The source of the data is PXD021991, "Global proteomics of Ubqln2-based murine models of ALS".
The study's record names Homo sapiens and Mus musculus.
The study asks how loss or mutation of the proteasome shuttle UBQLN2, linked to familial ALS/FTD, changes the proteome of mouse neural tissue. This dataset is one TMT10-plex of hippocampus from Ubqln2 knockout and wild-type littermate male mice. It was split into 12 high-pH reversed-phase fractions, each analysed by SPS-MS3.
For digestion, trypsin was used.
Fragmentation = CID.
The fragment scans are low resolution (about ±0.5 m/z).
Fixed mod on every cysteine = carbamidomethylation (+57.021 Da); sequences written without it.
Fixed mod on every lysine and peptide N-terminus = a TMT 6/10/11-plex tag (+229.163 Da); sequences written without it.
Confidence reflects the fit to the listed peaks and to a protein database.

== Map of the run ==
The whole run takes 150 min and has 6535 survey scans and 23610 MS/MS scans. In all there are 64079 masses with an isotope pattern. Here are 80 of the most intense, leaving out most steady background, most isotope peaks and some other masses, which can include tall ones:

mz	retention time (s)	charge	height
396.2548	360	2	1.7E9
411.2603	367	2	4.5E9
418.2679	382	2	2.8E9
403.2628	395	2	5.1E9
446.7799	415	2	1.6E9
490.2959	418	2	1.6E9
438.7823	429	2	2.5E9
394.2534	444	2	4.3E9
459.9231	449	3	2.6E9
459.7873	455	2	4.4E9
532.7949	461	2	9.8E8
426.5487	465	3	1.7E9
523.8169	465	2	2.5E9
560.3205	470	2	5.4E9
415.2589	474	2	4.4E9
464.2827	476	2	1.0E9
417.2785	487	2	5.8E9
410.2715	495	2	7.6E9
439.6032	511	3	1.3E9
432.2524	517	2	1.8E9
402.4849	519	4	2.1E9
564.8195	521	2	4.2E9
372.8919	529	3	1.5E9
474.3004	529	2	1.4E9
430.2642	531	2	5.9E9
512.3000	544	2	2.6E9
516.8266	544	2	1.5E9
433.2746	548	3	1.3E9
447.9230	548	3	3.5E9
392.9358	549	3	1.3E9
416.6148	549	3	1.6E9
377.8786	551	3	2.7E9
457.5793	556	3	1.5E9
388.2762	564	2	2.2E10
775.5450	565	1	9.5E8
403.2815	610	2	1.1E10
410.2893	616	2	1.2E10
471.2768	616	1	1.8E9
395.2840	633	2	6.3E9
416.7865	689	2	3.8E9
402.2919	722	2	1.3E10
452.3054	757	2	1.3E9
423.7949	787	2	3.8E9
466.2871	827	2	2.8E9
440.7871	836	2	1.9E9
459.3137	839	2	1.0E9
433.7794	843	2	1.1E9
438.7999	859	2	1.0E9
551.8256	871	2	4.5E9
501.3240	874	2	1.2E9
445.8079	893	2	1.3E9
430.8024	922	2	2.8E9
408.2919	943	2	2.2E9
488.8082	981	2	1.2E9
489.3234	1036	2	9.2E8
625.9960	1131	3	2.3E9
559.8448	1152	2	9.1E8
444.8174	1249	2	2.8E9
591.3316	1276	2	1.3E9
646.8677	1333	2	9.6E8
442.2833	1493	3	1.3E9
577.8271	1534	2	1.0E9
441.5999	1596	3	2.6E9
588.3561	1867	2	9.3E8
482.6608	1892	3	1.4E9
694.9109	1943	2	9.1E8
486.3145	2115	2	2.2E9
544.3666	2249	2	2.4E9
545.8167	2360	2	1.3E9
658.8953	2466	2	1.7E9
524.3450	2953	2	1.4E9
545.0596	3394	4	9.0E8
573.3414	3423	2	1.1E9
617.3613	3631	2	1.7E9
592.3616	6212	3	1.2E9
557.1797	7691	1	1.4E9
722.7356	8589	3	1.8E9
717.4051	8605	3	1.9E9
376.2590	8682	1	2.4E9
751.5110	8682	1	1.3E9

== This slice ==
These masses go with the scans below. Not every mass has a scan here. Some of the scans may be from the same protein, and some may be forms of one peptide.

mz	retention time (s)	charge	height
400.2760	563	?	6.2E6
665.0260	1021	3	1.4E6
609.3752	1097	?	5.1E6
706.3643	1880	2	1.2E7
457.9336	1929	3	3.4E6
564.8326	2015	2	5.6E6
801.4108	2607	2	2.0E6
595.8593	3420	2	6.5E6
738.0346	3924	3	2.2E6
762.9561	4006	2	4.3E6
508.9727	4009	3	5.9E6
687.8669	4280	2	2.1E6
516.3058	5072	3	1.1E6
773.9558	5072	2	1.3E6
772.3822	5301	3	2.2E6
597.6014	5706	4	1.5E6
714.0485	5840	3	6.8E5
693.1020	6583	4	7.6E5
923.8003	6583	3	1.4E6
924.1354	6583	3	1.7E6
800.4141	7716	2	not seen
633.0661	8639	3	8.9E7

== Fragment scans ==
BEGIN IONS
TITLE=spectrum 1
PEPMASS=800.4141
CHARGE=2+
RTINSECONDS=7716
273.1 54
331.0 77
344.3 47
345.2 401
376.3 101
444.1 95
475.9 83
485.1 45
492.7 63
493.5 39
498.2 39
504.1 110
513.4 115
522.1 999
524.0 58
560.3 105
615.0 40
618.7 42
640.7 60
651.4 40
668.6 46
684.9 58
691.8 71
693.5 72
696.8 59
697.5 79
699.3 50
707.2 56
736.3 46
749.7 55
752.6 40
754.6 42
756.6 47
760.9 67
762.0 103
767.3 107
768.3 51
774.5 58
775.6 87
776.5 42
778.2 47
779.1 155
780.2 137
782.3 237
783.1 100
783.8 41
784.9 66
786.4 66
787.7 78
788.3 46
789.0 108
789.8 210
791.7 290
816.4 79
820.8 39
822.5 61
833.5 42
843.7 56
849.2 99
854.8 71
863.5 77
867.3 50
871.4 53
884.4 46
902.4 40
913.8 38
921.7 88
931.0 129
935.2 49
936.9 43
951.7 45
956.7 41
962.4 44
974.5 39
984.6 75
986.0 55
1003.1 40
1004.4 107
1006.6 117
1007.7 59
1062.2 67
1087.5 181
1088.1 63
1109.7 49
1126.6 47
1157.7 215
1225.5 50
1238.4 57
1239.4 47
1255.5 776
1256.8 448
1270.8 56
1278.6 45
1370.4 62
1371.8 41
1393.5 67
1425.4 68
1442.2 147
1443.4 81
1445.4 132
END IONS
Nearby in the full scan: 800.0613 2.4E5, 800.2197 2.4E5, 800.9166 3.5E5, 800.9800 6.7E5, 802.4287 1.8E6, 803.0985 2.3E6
Sequences that fit:
- DPAPFNLYMFR (0.55)
Source protein: Teneurin-3 (Tenm3, Q9WTS6), if the peptide is right
Ions assigned: 1087.5 y8 | 1255.5 y10 | 345.2 b1 | 513.4 b3 | 871.4 b6 | 984.6 b7 | 1278.6 b9

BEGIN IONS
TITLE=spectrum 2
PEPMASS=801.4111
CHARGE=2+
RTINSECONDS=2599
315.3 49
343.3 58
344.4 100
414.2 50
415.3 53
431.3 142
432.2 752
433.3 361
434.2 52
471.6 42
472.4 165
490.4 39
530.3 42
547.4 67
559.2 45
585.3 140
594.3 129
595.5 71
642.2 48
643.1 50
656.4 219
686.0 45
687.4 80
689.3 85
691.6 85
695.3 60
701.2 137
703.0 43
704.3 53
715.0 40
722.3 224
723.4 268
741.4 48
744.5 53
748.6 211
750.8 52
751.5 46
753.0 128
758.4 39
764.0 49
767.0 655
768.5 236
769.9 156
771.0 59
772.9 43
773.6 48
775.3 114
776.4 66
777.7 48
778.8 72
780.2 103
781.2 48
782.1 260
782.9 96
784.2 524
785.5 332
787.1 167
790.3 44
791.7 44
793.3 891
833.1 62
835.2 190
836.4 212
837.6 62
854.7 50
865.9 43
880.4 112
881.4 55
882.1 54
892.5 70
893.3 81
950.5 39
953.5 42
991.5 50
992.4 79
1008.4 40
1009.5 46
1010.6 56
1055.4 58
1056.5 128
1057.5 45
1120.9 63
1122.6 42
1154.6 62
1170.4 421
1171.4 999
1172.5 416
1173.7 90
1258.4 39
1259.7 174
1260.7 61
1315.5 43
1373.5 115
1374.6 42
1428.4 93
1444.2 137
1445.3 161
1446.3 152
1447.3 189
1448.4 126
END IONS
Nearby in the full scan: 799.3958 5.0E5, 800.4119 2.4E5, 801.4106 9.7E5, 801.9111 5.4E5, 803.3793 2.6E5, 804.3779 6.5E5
Sequences that fit:
- NSYQIGYDGSLR (0.99)
Source protein: Teneurin-3 (Tenm3, Q9WTS6)
Ions assigned: 432.2 y4 | 767.0 y7 | 880.4 y8 | 1008.4 y9 | 1171.4 y10 | 1258.4 y11 | 594.3 b3 | 722.3 b4 | 835.2 b5 | 892.5 b6 | 1055.4 b7 | 1170.4 b8 | 704.3 b4-H2O | 793.3 precursor-NH3 2+ | 881.4 y8 isotope | 1172.5 y10 isotope

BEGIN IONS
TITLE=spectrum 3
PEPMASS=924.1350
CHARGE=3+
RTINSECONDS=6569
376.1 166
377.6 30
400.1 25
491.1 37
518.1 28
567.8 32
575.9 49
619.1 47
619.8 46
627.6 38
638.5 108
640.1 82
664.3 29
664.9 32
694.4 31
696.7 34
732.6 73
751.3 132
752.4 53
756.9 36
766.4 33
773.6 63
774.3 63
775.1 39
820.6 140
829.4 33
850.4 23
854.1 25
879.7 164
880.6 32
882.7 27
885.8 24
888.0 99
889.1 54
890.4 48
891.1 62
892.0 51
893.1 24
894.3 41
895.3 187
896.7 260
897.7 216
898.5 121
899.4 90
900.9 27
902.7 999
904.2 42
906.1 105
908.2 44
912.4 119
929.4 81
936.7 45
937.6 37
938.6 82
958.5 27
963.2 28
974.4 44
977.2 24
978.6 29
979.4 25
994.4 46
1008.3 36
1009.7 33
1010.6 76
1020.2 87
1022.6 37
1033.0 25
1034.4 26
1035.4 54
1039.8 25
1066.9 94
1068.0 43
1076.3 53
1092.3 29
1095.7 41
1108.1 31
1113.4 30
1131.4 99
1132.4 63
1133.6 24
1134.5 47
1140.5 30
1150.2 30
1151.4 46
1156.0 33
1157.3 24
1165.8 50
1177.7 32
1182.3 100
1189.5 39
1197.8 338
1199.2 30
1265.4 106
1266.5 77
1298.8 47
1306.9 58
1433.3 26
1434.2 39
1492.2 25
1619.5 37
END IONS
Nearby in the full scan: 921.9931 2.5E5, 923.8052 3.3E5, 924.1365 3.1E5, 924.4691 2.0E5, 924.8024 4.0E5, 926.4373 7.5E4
Sequences that fit:
- YAYEYDVDGQ[+0.9840]LQTVYLNEK (0.15)
- YAYEYDVDGQLQ[+0.9840]TVYLNEK (0.05)
Source protein: Teneurin-3 (Tenm3, Q9WTS6), if the peptide is right
Ions assigned, taking the likeliest candidate: 376.1 y1 | 895.3 y5 | 1095.7 y7 | 1034.4 b6 | 938.6 b14 2+ | 1020.2 b15 2+ | 1197.8 b18 2+ | 929.4 b14-H2O 2+

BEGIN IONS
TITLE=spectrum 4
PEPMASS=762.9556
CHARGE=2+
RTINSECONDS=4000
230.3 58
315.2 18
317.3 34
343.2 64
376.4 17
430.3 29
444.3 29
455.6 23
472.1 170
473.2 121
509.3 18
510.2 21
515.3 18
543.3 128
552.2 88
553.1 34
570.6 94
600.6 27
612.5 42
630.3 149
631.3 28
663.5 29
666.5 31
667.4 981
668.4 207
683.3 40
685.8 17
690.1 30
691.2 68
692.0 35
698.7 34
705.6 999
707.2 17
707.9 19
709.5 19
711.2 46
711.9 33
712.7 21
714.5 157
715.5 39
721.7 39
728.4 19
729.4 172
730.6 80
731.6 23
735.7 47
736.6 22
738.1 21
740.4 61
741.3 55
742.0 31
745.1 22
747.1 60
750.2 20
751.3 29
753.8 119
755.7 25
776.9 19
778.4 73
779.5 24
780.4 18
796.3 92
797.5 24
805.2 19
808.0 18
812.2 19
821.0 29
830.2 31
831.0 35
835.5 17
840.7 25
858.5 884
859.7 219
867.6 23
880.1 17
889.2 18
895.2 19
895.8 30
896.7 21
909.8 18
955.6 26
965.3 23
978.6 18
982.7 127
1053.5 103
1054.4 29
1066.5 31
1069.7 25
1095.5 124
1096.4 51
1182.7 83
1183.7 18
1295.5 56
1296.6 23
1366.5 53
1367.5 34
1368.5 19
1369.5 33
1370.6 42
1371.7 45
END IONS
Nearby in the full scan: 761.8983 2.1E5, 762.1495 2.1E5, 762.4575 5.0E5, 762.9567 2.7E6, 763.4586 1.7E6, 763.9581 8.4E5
Sequences that fit:
- IEASVEPPKP (0.99)
Source protein: Opioid growth factor receptor (Ogfr, Q99PG2)
Ions assigned: 667.4 y4 | 796.3 y5 | 982.7 y7 | 1053.5 y8 | 1182.7 y9 | 343.2 b1 | 472.1 b2 | 543.3 b3 | 630.3 b4 | 729.4 b5 | 858.5 b6 | 955.6 b7 | 705.6 b9 2+ | 778.4 y5-H2O | 315.2 a1 | 444.3 a2 | 515.3 a3 | 753.8 precursor-H2O 2+ | 631.3 b4 isotope | 668.4 y4 isotope | 730.6 b5 isotope | 797.5 y5 isotope | 1054.4 y8 isotope | 1183.7 y9 isotope

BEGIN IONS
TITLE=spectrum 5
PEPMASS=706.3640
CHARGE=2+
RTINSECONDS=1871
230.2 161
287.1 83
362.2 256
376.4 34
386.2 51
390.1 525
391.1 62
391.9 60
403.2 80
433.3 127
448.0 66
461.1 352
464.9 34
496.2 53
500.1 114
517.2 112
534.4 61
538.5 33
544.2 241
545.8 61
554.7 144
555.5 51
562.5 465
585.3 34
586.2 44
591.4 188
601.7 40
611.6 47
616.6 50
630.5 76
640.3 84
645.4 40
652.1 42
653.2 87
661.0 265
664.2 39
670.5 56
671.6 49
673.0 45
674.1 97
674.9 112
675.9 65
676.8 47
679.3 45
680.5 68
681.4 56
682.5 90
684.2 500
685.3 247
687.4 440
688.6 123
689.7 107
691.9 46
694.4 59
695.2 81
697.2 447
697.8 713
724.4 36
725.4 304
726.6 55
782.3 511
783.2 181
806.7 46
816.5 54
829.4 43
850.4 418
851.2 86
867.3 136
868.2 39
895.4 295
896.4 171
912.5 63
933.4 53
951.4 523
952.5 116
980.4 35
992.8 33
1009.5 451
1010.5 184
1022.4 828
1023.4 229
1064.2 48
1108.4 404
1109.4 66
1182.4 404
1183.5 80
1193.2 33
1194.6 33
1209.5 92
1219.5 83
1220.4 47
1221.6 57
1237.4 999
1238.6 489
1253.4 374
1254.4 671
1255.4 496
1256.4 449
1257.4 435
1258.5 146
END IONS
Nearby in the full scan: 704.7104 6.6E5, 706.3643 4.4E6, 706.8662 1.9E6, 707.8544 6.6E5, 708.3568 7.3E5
Sequences that fit:
- CATYGLNVER (0.99)
Source protein: Arf-GAP with GTPase, ANK repeat and PH domain-containing protein 3 (Agap3, Q8VHH5) (or a close relative)
Ions assigned: 403.2 y3 | 517.2 y4 | 687.4 y6 | 850.4 y7 | 951.4 y8 | 1022.4 y9 | 390.1 b1 | 461.1 b2 | 725.4 b4 | 782.3 b5 | 895.4 b6 | 1009.5 b7 | 1108.4 b8 | 1237.4 b9 | 287.1 y2-NH3 | 386.2 y3-NH3 | 500.1 y4-NH3 | 933.4 y8-H2O | 544.2 b3-H2O | 1219.5 b9-H2O | 362.2 a1 | 433.3 a2 | 697.2 precursor-H2O 2+ | 391.1 b1 isotope | 688.6 y6 isotope | 783.2 b5 isotope | 896.4 b6 isotope | 952.5 y8 isotope | 1010.5 b7 isotope | 1023.4 y9 isotope | 1109.4 b8 isotope | 1238.6 b9 isotope

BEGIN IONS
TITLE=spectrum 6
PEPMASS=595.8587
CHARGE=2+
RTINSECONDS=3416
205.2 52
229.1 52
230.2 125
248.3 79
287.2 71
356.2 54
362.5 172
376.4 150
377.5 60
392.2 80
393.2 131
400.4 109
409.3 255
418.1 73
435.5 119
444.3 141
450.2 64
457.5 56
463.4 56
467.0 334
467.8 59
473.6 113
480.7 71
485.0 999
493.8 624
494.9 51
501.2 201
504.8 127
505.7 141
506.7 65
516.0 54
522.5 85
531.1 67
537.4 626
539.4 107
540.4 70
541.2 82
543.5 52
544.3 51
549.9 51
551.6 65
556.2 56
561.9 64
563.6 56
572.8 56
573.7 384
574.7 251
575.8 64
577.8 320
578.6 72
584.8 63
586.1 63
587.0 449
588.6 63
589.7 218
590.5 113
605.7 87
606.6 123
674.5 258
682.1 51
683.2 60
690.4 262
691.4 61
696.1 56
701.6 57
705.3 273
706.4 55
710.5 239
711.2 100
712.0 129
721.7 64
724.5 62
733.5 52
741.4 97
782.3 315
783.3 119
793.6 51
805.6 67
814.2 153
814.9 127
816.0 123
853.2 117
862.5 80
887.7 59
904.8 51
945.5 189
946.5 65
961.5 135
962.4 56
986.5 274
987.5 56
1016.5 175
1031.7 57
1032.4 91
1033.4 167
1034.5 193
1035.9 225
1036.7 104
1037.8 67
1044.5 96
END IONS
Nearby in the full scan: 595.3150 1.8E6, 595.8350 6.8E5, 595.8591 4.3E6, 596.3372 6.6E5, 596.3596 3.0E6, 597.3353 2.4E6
Sequences that fit:
- GLTPLAYAR (0.98)
Source protein: Arf-GAP with GTPase, ANK repeat and PH domain-containing protein 3 (Agap3, Q8VHH5)
Ions assigned: 409.3 y3 | 690.4 y6 | 287.2 b1 | 400.4 b2 | 501.2 b3 | 782.3 b6 | 945.5 b7 | 1016.5 b8 | 392.2 y3-NH3 | 587.0 precursor-H2O 2+ | 691.4 y6 isotope | 783.3 b6 isotope | 946.5 b7 isotope

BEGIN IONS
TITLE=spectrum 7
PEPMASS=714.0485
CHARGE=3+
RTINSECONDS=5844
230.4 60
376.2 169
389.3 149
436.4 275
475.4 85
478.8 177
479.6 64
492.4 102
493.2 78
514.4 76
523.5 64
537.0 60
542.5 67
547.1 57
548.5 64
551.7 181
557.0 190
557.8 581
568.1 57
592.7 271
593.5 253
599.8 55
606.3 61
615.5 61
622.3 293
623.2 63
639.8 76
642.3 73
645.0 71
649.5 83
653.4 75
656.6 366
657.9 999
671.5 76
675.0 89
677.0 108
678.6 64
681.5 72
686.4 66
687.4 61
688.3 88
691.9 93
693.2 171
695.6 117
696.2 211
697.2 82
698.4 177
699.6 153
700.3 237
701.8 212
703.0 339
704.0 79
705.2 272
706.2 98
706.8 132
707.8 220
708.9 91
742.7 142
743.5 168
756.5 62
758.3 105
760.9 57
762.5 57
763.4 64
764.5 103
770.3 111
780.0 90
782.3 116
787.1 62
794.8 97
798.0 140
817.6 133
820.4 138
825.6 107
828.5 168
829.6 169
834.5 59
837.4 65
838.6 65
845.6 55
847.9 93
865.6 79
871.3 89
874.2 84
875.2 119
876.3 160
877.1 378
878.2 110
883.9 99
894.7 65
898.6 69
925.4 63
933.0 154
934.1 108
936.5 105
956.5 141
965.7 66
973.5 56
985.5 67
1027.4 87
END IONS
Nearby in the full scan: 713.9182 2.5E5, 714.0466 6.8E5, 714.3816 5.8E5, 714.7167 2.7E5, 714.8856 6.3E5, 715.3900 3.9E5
Sequences that fit:
- FHEIDIEAQDGPGLLTR (0.99)
Source protein: Protocadherin gamma-A2 (PCDHGA2, Q9Y5H1, Homo sapiens)
Ions assigned: 389.3 y3 | 828.5 y8 | 956.5 y9 | 478.8 y9 2+ | 1027.4 y10 | 693.2 y13 2+ | 756.5 b4 | 436.4 b5 2+ | 557.8 b7 2+ | 592.7 b8 2+ | 933.0 b15 2+ | 656.6 y6 or b9 2+

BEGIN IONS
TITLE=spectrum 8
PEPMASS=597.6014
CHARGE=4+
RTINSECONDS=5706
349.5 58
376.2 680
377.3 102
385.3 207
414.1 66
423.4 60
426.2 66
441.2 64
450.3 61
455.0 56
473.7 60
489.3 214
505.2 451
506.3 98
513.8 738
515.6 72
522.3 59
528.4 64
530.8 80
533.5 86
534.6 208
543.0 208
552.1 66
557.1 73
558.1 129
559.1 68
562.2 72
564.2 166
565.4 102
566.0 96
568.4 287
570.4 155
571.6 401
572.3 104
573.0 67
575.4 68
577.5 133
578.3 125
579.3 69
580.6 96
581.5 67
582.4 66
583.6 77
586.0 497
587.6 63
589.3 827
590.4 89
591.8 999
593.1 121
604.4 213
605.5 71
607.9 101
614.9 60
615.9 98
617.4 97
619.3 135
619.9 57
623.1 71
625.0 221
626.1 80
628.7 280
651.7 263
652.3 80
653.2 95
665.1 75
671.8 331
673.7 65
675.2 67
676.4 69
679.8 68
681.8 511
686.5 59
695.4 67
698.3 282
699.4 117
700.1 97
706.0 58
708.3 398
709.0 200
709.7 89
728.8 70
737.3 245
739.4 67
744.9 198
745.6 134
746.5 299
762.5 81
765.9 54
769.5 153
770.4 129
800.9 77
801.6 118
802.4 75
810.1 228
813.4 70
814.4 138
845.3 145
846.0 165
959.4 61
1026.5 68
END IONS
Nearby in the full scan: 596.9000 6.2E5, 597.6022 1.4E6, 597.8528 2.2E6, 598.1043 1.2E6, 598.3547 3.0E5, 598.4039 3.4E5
Sequences that fit:
- AIVGQAQEILHVHSAVEK (0.99)
Source protein: Serine/threonine-protein kinase WNK3 (Wnk3, Q80XP9)
Ions assigned: 376.2 y1 | 505.2 y2 | 604.4 y3 | 568.4 y8 2+ | 625.0 y9 2+ | 681.8 y10 2+ | 810.1 y12 2+ | 845.3 y13 2+ | 414.1 b2 | 698.3 b5 | 769.5 b6 | 1026.5 b8 | 513.8 b8 2+ | 695.4 b11 2+ | 744.9 b12 2+ | 813.4 b13 2+ | 571.6 b14 3+ | 570.4 b4 or b9 2+ | 593.1 precursor-H2O 4+ | 377.3 y1 isotope | 506.3 y2 isotope | 605.5 y3 isotope | 699.4 b5 isotope

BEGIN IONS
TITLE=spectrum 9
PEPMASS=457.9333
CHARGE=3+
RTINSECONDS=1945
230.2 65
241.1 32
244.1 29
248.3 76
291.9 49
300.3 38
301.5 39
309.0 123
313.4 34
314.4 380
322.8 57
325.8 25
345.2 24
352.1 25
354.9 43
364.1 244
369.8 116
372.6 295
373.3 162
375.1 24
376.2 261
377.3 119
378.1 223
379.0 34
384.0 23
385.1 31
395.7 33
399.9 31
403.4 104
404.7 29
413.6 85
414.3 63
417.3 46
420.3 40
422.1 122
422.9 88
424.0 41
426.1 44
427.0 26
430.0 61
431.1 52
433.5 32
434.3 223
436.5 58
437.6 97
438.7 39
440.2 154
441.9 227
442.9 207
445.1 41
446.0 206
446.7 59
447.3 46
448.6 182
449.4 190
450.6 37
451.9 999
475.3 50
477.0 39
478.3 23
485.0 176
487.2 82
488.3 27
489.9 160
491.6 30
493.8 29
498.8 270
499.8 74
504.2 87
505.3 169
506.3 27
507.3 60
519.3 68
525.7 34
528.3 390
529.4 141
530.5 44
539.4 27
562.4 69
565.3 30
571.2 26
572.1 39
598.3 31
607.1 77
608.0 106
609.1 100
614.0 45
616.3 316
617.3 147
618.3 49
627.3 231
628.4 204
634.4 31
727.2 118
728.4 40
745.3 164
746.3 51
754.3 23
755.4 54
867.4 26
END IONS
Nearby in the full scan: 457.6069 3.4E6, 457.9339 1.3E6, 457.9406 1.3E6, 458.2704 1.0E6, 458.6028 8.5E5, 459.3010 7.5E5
Sequences that fit:
- DCLHIQK (0.98)
Source protein: Coiled-coil domain-containing protein 66 (CCDC66, A2RUB6, Homo sapiens)
Ions assigned: 376.2 y1 | 504.2 y2 | 867.4 y5 | 434.3 y5 2+ | 345.2 b1 | 505.3 b2 | 755.4 b4 | 498.8 b6 2+ | 489.9 b6-H2O 2+ | 378.1 b4 2+ or y4 2+ | 487.2 b2-H2O or y2-NH3 | 451.9 precursor-H2O 3+ | 506.3 b2 isotope

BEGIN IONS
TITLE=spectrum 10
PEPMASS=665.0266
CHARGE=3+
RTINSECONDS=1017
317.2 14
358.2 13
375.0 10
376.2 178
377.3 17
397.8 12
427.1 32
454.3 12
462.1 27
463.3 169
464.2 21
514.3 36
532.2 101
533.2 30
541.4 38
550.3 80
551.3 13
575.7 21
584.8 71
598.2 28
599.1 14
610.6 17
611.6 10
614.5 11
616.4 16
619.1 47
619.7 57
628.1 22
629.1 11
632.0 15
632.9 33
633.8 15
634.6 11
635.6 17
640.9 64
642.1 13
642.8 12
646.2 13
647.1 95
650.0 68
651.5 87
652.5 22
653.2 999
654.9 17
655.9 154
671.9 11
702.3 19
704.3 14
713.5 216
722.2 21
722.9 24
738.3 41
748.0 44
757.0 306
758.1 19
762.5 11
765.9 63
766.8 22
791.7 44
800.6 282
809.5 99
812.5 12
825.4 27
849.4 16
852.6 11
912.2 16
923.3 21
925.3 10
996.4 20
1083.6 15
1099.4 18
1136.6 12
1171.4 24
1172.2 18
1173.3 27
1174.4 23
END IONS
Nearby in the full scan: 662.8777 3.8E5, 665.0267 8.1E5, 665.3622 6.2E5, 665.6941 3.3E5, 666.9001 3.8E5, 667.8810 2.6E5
Sequences that fit:
- QPSAPAAASASSSTSSK (0.99)
Source protein: Leucine-rich repeat-containing protein 41 (Lrrc41, Q8K1C9)
Ions assigned: 376.2 y1 | 463.3 y2 | 550.3 y3 | 651.5 y4 | 738.3 y5 | 825.4 y6 | 541.4 b10 2+ | 584.8 b11 2+ | 765.9 b15 2+ | 575.7 b11-H2O 2+ | 713.5 b14-H2O 2+ | 757.0 b15-H2O 2+ | 800.6 b16-H2O 2+ | 514.3 a3 | 532.2 y3-H2O or b10-H2O 2+ | 809.5 b16 2+ or y16-H2O 2+ | 377.3 y1 isotope | 464.2 y2 isotope | 551.3 y3 isotope | 652.5 y4 isotope

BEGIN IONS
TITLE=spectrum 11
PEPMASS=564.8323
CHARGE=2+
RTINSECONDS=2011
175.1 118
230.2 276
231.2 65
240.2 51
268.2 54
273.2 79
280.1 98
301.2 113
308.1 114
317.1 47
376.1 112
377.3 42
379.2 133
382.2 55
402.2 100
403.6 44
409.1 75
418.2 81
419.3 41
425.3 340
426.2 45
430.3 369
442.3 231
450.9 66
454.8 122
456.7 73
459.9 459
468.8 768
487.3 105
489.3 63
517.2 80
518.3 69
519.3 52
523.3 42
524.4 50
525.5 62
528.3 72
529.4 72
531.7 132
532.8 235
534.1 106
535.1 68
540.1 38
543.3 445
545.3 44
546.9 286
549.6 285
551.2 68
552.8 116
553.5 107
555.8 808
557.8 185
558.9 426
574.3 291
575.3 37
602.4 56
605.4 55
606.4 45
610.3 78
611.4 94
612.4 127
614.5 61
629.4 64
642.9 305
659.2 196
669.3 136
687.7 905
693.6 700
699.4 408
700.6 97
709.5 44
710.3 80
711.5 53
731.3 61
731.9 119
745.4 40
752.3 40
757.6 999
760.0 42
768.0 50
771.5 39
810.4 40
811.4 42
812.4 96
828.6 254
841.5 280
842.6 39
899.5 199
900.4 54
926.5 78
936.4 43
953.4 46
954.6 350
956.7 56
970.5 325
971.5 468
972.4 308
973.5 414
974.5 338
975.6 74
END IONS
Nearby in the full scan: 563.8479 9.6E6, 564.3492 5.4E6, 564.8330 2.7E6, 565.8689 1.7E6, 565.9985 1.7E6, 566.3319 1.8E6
Sequences that fit:
- AEGSLPGIR (0.99)
Source protein: RING finger protein 112 (Rnf112, Q96DY5)
Ions assigned: 175.1 y1 | 442.3 y4 | 699.4 y7 | 828.6 y8 | 301.2 b1 | 430.3 b2 | 487.3 b3 | 574.3 b4 | 687.7 b5 | 841.5 b7 | 954.6 b8 | 273.2 a1 | 402.2 a2 | 555.8 precursor-H2O 2+ | 575.3 b4 isotope | 700.6 y7 isotope | 842.6 b7 isotope

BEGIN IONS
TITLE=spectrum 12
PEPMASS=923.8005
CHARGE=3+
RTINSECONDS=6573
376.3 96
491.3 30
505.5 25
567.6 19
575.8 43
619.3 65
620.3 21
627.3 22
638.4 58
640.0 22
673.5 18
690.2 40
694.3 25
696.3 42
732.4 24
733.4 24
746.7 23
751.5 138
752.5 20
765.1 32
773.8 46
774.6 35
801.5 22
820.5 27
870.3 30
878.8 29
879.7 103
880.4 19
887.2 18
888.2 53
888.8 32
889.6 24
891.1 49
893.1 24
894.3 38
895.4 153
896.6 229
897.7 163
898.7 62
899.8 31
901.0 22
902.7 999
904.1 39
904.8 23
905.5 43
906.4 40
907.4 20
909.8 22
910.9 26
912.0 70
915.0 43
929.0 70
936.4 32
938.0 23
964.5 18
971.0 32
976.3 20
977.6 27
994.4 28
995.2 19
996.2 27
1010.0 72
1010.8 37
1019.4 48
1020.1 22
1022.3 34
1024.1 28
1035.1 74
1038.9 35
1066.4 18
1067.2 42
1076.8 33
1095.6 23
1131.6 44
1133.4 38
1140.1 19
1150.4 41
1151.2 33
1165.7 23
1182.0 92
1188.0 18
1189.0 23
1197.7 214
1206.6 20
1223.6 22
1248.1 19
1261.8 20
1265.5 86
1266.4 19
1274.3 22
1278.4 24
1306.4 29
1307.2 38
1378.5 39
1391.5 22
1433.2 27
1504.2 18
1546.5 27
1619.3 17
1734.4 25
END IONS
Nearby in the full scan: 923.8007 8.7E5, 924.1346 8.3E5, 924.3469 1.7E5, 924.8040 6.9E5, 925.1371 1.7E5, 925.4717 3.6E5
Sequences that fit:
- YAYEYDVDGQLQTVYLNEK (0.90)
Source protein: Teneurin-3 (Tenm3, Q9WTS6)
Ions assigned: 376.3 y1 | 619.3 y3 | 732.4 y4 | 895.4 y5 | 994.4 y6 | 1095.6 y7 | 1223.6 y8 | 627.3 b3 | 1133.4 b7 | 1197.7 b18 2+ | 977.6 y6-NH3 | 879.7 b13-H2O 2+ | 620.3 y3 isotope | 995.2 y6 isotope

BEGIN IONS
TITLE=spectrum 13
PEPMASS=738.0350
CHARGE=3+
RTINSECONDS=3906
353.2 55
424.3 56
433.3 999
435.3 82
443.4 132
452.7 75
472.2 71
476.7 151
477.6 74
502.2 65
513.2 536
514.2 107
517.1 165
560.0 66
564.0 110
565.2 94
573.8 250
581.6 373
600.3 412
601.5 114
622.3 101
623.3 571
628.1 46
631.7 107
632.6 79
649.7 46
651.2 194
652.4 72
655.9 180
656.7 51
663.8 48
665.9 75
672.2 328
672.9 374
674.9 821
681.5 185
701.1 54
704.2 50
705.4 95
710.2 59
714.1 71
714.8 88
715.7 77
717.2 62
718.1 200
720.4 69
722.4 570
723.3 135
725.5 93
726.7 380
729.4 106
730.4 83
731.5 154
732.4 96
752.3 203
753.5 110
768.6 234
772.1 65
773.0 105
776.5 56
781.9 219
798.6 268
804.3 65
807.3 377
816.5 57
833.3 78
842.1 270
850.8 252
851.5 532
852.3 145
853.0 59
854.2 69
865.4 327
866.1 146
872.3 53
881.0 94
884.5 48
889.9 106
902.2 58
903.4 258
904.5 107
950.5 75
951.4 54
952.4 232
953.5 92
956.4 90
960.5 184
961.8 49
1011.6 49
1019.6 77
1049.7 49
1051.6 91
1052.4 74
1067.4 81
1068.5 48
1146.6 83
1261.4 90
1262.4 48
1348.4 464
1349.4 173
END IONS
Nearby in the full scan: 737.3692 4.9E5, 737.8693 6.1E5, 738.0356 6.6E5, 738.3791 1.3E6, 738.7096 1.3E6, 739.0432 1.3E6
Sequences that fit:
- DHFFQQETVVTSEPYR (0.99)
Source protein: Sprouty-related, EVH1 domain-containing protein 1 (Spred1, Q924S8)
Ions assigned: 435.3 y3 | 564.0 y4 | 651.2 y5 | 752.3 y6 | 851.5 y7 | 950.5 y8 | 1051.6 y9 | 866.1 y14 2+ | 776.5 b4 | 452.7 b5 2+ | 581.6 b7 2+ | 631.7 b8 2+ | 681.5 b9 2+ | 889.9 b13 2+ | 1019.6 b15 2+ | 833.3 y7-H2O | 753.5 y6 isotope | 852.3 y7 isotope | 951.4 y8 isotope | 1052.4 y9 isotope

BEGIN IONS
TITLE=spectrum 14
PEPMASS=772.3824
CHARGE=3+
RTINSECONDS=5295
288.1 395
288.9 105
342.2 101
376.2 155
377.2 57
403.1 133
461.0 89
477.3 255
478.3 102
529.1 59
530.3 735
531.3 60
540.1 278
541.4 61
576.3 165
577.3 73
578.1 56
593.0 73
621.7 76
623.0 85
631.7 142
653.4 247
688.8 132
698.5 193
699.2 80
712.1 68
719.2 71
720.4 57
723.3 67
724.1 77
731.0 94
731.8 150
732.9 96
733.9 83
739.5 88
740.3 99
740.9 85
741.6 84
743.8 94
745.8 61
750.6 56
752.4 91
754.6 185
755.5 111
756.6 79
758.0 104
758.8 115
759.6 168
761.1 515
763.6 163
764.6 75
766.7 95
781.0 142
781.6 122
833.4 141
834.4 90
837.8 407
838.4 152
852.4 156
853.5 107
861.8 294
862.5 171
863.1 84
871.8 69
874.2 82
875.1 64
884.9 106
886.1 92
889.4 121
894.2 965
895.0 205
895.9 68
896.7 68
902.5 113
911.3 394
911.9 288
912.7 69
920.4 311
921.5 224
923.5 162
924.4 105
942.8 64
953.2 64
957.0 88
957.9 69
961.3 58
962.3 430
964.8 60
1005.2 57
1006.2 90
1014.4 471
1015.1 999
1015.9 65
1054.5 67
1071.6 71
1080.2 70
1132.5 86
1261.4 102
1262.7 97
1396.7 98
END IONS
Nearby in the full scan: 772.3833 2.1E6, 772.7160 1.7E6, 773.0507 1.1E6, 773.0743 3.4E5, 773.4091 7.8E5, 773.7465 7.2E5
Sequences that fit:
- TGPSFNSPDEMAAQLHDLR (0.99)
Source protein: RING finger protein 112 (Rnf112, Q96DY5)
Ions assigned: 288.1 y2 | 403.1 y3 | 540.1 y4 | 653.4 y5 | 852.4 y7 | 923.5 y8 | 1054.5 y9 | 698.5 y12 2+ | 833.4 b6 | 920.4 b7 | 1132.5 b9 | 631.7 b10 2+ | 957.0 b16 2+ | 1014.4 b17 2+ | 723.3 b12-H2O 2+ | 758.8 b13-H2O 2+ | 766.7 precursor-H2O 3+ | 853.5 y7 isotope | 921.5 b7 isotope | 924.4 y8 isotope

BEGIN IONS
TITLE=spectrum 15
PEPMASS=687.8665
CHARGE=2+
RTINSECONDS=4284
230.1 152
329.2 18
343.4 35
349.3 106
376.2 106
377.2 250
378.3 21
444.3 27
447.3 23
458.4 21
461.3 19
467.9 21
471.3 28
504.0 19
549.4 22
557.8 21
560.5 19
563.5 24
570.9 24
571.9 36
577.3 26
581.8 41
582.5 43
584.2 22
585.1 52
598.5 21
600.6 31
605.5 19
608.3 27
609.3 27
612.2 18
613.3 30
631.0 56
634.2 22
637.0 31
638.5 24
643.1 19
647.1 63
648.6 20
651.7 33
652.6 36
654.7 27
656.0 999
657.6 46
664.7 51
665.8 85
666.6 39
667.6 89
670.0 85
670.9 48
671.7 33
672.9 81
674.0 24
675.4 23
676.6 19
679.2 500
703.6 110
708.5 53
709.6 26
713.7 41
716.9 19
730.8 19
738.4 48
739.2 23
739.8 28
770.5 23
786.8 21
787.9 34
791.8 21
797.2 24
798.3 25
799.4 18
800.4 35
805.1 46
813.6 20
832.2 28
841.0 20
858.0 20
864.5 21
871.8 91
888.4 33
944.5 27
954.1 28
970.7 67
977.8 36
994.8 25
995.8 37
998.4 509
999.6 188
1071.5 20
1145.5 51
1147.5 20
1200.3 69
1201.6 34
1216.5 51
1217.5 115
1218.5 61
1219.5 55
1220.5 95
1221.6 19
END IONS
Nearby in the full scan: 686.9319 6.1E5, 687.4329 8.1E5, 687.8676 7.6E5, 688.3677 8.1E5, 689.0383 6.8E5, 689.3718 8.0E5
Sequences that fit:
- FPYAYVTER (0.70)
Source protein: Nonsense-mediated mRNA decay factor SMG8 (Smg8, Q8VE18), if the peptide is right
Ions assigned: 667.6 y5 | 738.4 y6 | 998.4 y8 | 377.2 b1 | 708.5 b4 | 871.8 b5 | 970.7 b6 | 349.3 a1 | 679.2 precursor-H2O 2+ | 378.3 b1 isotope | 709.6 b4 isotope | 999.6 y8 isotope

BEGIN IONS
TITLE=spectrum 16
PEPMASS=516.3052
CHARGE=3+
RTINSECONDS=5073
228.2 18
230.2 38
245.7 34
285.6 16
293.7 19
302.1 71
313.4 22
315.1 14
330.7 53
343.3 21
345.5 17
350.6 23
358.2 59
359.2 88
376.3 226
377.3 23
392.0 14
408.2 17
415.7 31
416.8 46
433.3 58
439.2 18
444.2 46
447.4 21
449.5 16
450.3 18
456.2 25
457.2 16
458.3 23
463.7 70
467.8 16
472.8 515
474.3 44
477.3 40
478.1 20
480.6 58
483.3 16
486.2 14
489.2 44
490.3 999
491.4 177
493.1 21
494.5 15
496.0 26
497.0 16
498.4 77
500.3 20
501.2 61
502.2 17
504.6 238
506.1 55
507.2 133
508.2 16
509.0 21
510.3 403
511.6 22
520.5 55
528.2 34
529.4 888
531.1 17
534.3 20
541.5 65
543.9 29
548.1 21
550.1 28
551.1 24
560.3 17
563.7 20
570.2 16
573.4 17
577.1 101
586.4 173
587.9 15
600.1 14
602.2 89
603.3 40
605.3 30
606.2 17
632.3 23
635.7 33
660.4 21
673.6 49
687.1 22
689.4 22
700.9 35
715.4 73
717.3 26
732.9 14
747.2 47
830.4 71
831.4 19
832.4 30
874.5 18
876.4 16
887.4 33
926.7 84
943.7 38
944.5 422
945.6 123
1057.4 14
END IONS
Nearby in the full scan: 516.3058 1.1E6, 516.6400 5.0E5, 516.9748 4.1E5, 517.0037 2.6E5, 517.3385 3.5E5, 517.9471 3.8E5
Sequences that fit:
- VCILDGGINK (0.99)
Source protein: TBC domain-containing protein kinase-like protein (Tbck, Q8BM85)
Ions assigned: 376.3 y1 | 490.3 y2 | 660.4 y4 | 717.3 y5 | 832.4 y6 | 416.8 y6 2+ | 489.2 b2 | 602.2 b3 | 715.4 b4 | 830.4 b5 | 887.4 b6 | 944.5 b7 | 472.8 b7 2+ | 529.4 b8 2+ | 577.1 b9-H2O 2+ | 359.2 y5 2+ or y1-NH3 | 586.4 b9 2+ or y3-NH3 | 510.3 precursor-H2O 3+ | 377.3 y1 isotope | 491.4 y2 isotope | 831.4 b5 isotope

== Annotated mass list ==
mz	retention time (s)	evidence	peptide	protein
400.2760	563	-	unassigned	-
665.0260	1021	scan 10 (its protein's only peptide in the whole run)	QPSAPAAASASSSTSSK	Lrrc41 (rests on one peptide)
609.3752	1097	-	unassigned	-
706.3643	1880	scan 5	CATYGLNVER	Agap3 (or a close relative)
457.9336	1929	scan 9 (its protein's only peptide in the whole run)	DCLHIQK	CCDC66 (rests on one peptide)
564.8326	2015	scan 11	AEGSLPGIR	Rnf112
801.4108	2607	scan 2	NSYQIGYDGSLR	Tenm3
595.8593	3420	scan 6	GLTPLAYAR	Agap3
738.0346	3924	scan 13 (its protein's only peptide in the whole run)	DHFFQQETVVTSEPYR	Spred1 (rests on one peptide)
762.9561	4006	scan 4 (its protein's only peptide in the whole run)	IEASVEPPKP	Ogfr (rests on one peptide)
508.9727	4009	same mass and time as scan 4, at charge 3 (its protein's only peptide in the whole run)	IEASVEPPKP	Ogfr (rests on one peptide)
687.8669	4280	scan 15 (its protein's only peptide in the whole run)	FPYAYVTER (uncertain)	Smg8, if the peptide is right (rests on one peptide)
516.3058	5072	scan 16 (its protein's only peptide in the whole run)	VCILDGGINK	Tbck (rests on one peptide)
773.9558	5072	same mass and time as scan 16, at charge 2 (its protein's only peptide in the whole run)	VCILDGGINK	Tbck (rests on one peptide)
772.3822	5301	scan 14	TGPSFNSPDEMAAQLHDLR	Rnf112
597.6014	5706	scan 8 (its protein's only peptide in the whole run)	AIVGQAQEILHVHSAVEK	Wnk3 (rests on one peptide)
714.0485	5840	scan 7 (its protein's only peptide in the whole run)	FHEIDIEAQDGPGLLTR	PCDHGA2 (rests on one peptide)
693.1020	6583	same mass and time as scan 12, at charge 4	YAYEYDVDGQLQTVYLNEK	Tenm3
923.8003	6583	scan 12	YAYEYDVDGQLQTVYLNEK	Tenm3
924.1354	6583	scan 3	YAYEYDVDGQ[+0.9840]LQTVYLNEK (only a guess)	Tenm3, if the peptide is right
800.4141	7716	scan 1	DPAPFNLYMFR (uncertain)	Tenm3, if the peptide is right
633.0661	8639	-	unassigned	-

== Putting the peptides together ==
- Scans 2 and 12: 2 peptides of Teneurin-3 (Tenm3, Q9WTS6). These scans cover residues 1710-1721 and 2144-2162 of its 2715 residues. Scans 1 and 3 may belong here too.
- Scans 5 and 6: 2 peptides of Arf-GAP with GTPase, ANK repeat and PH domain-containing protein 3 (Agap3, Q8VHH5). These scans cover residues 266-275 and 854-862 of its 910 residues. 1 of the peptides could also come from a close relative.
- Scans 11 and 14: 2 peptides of RING finger protein 112 (Rnf112, Q96DY5). These scans cover residues 229-237 and 464-482 of its 654 residues.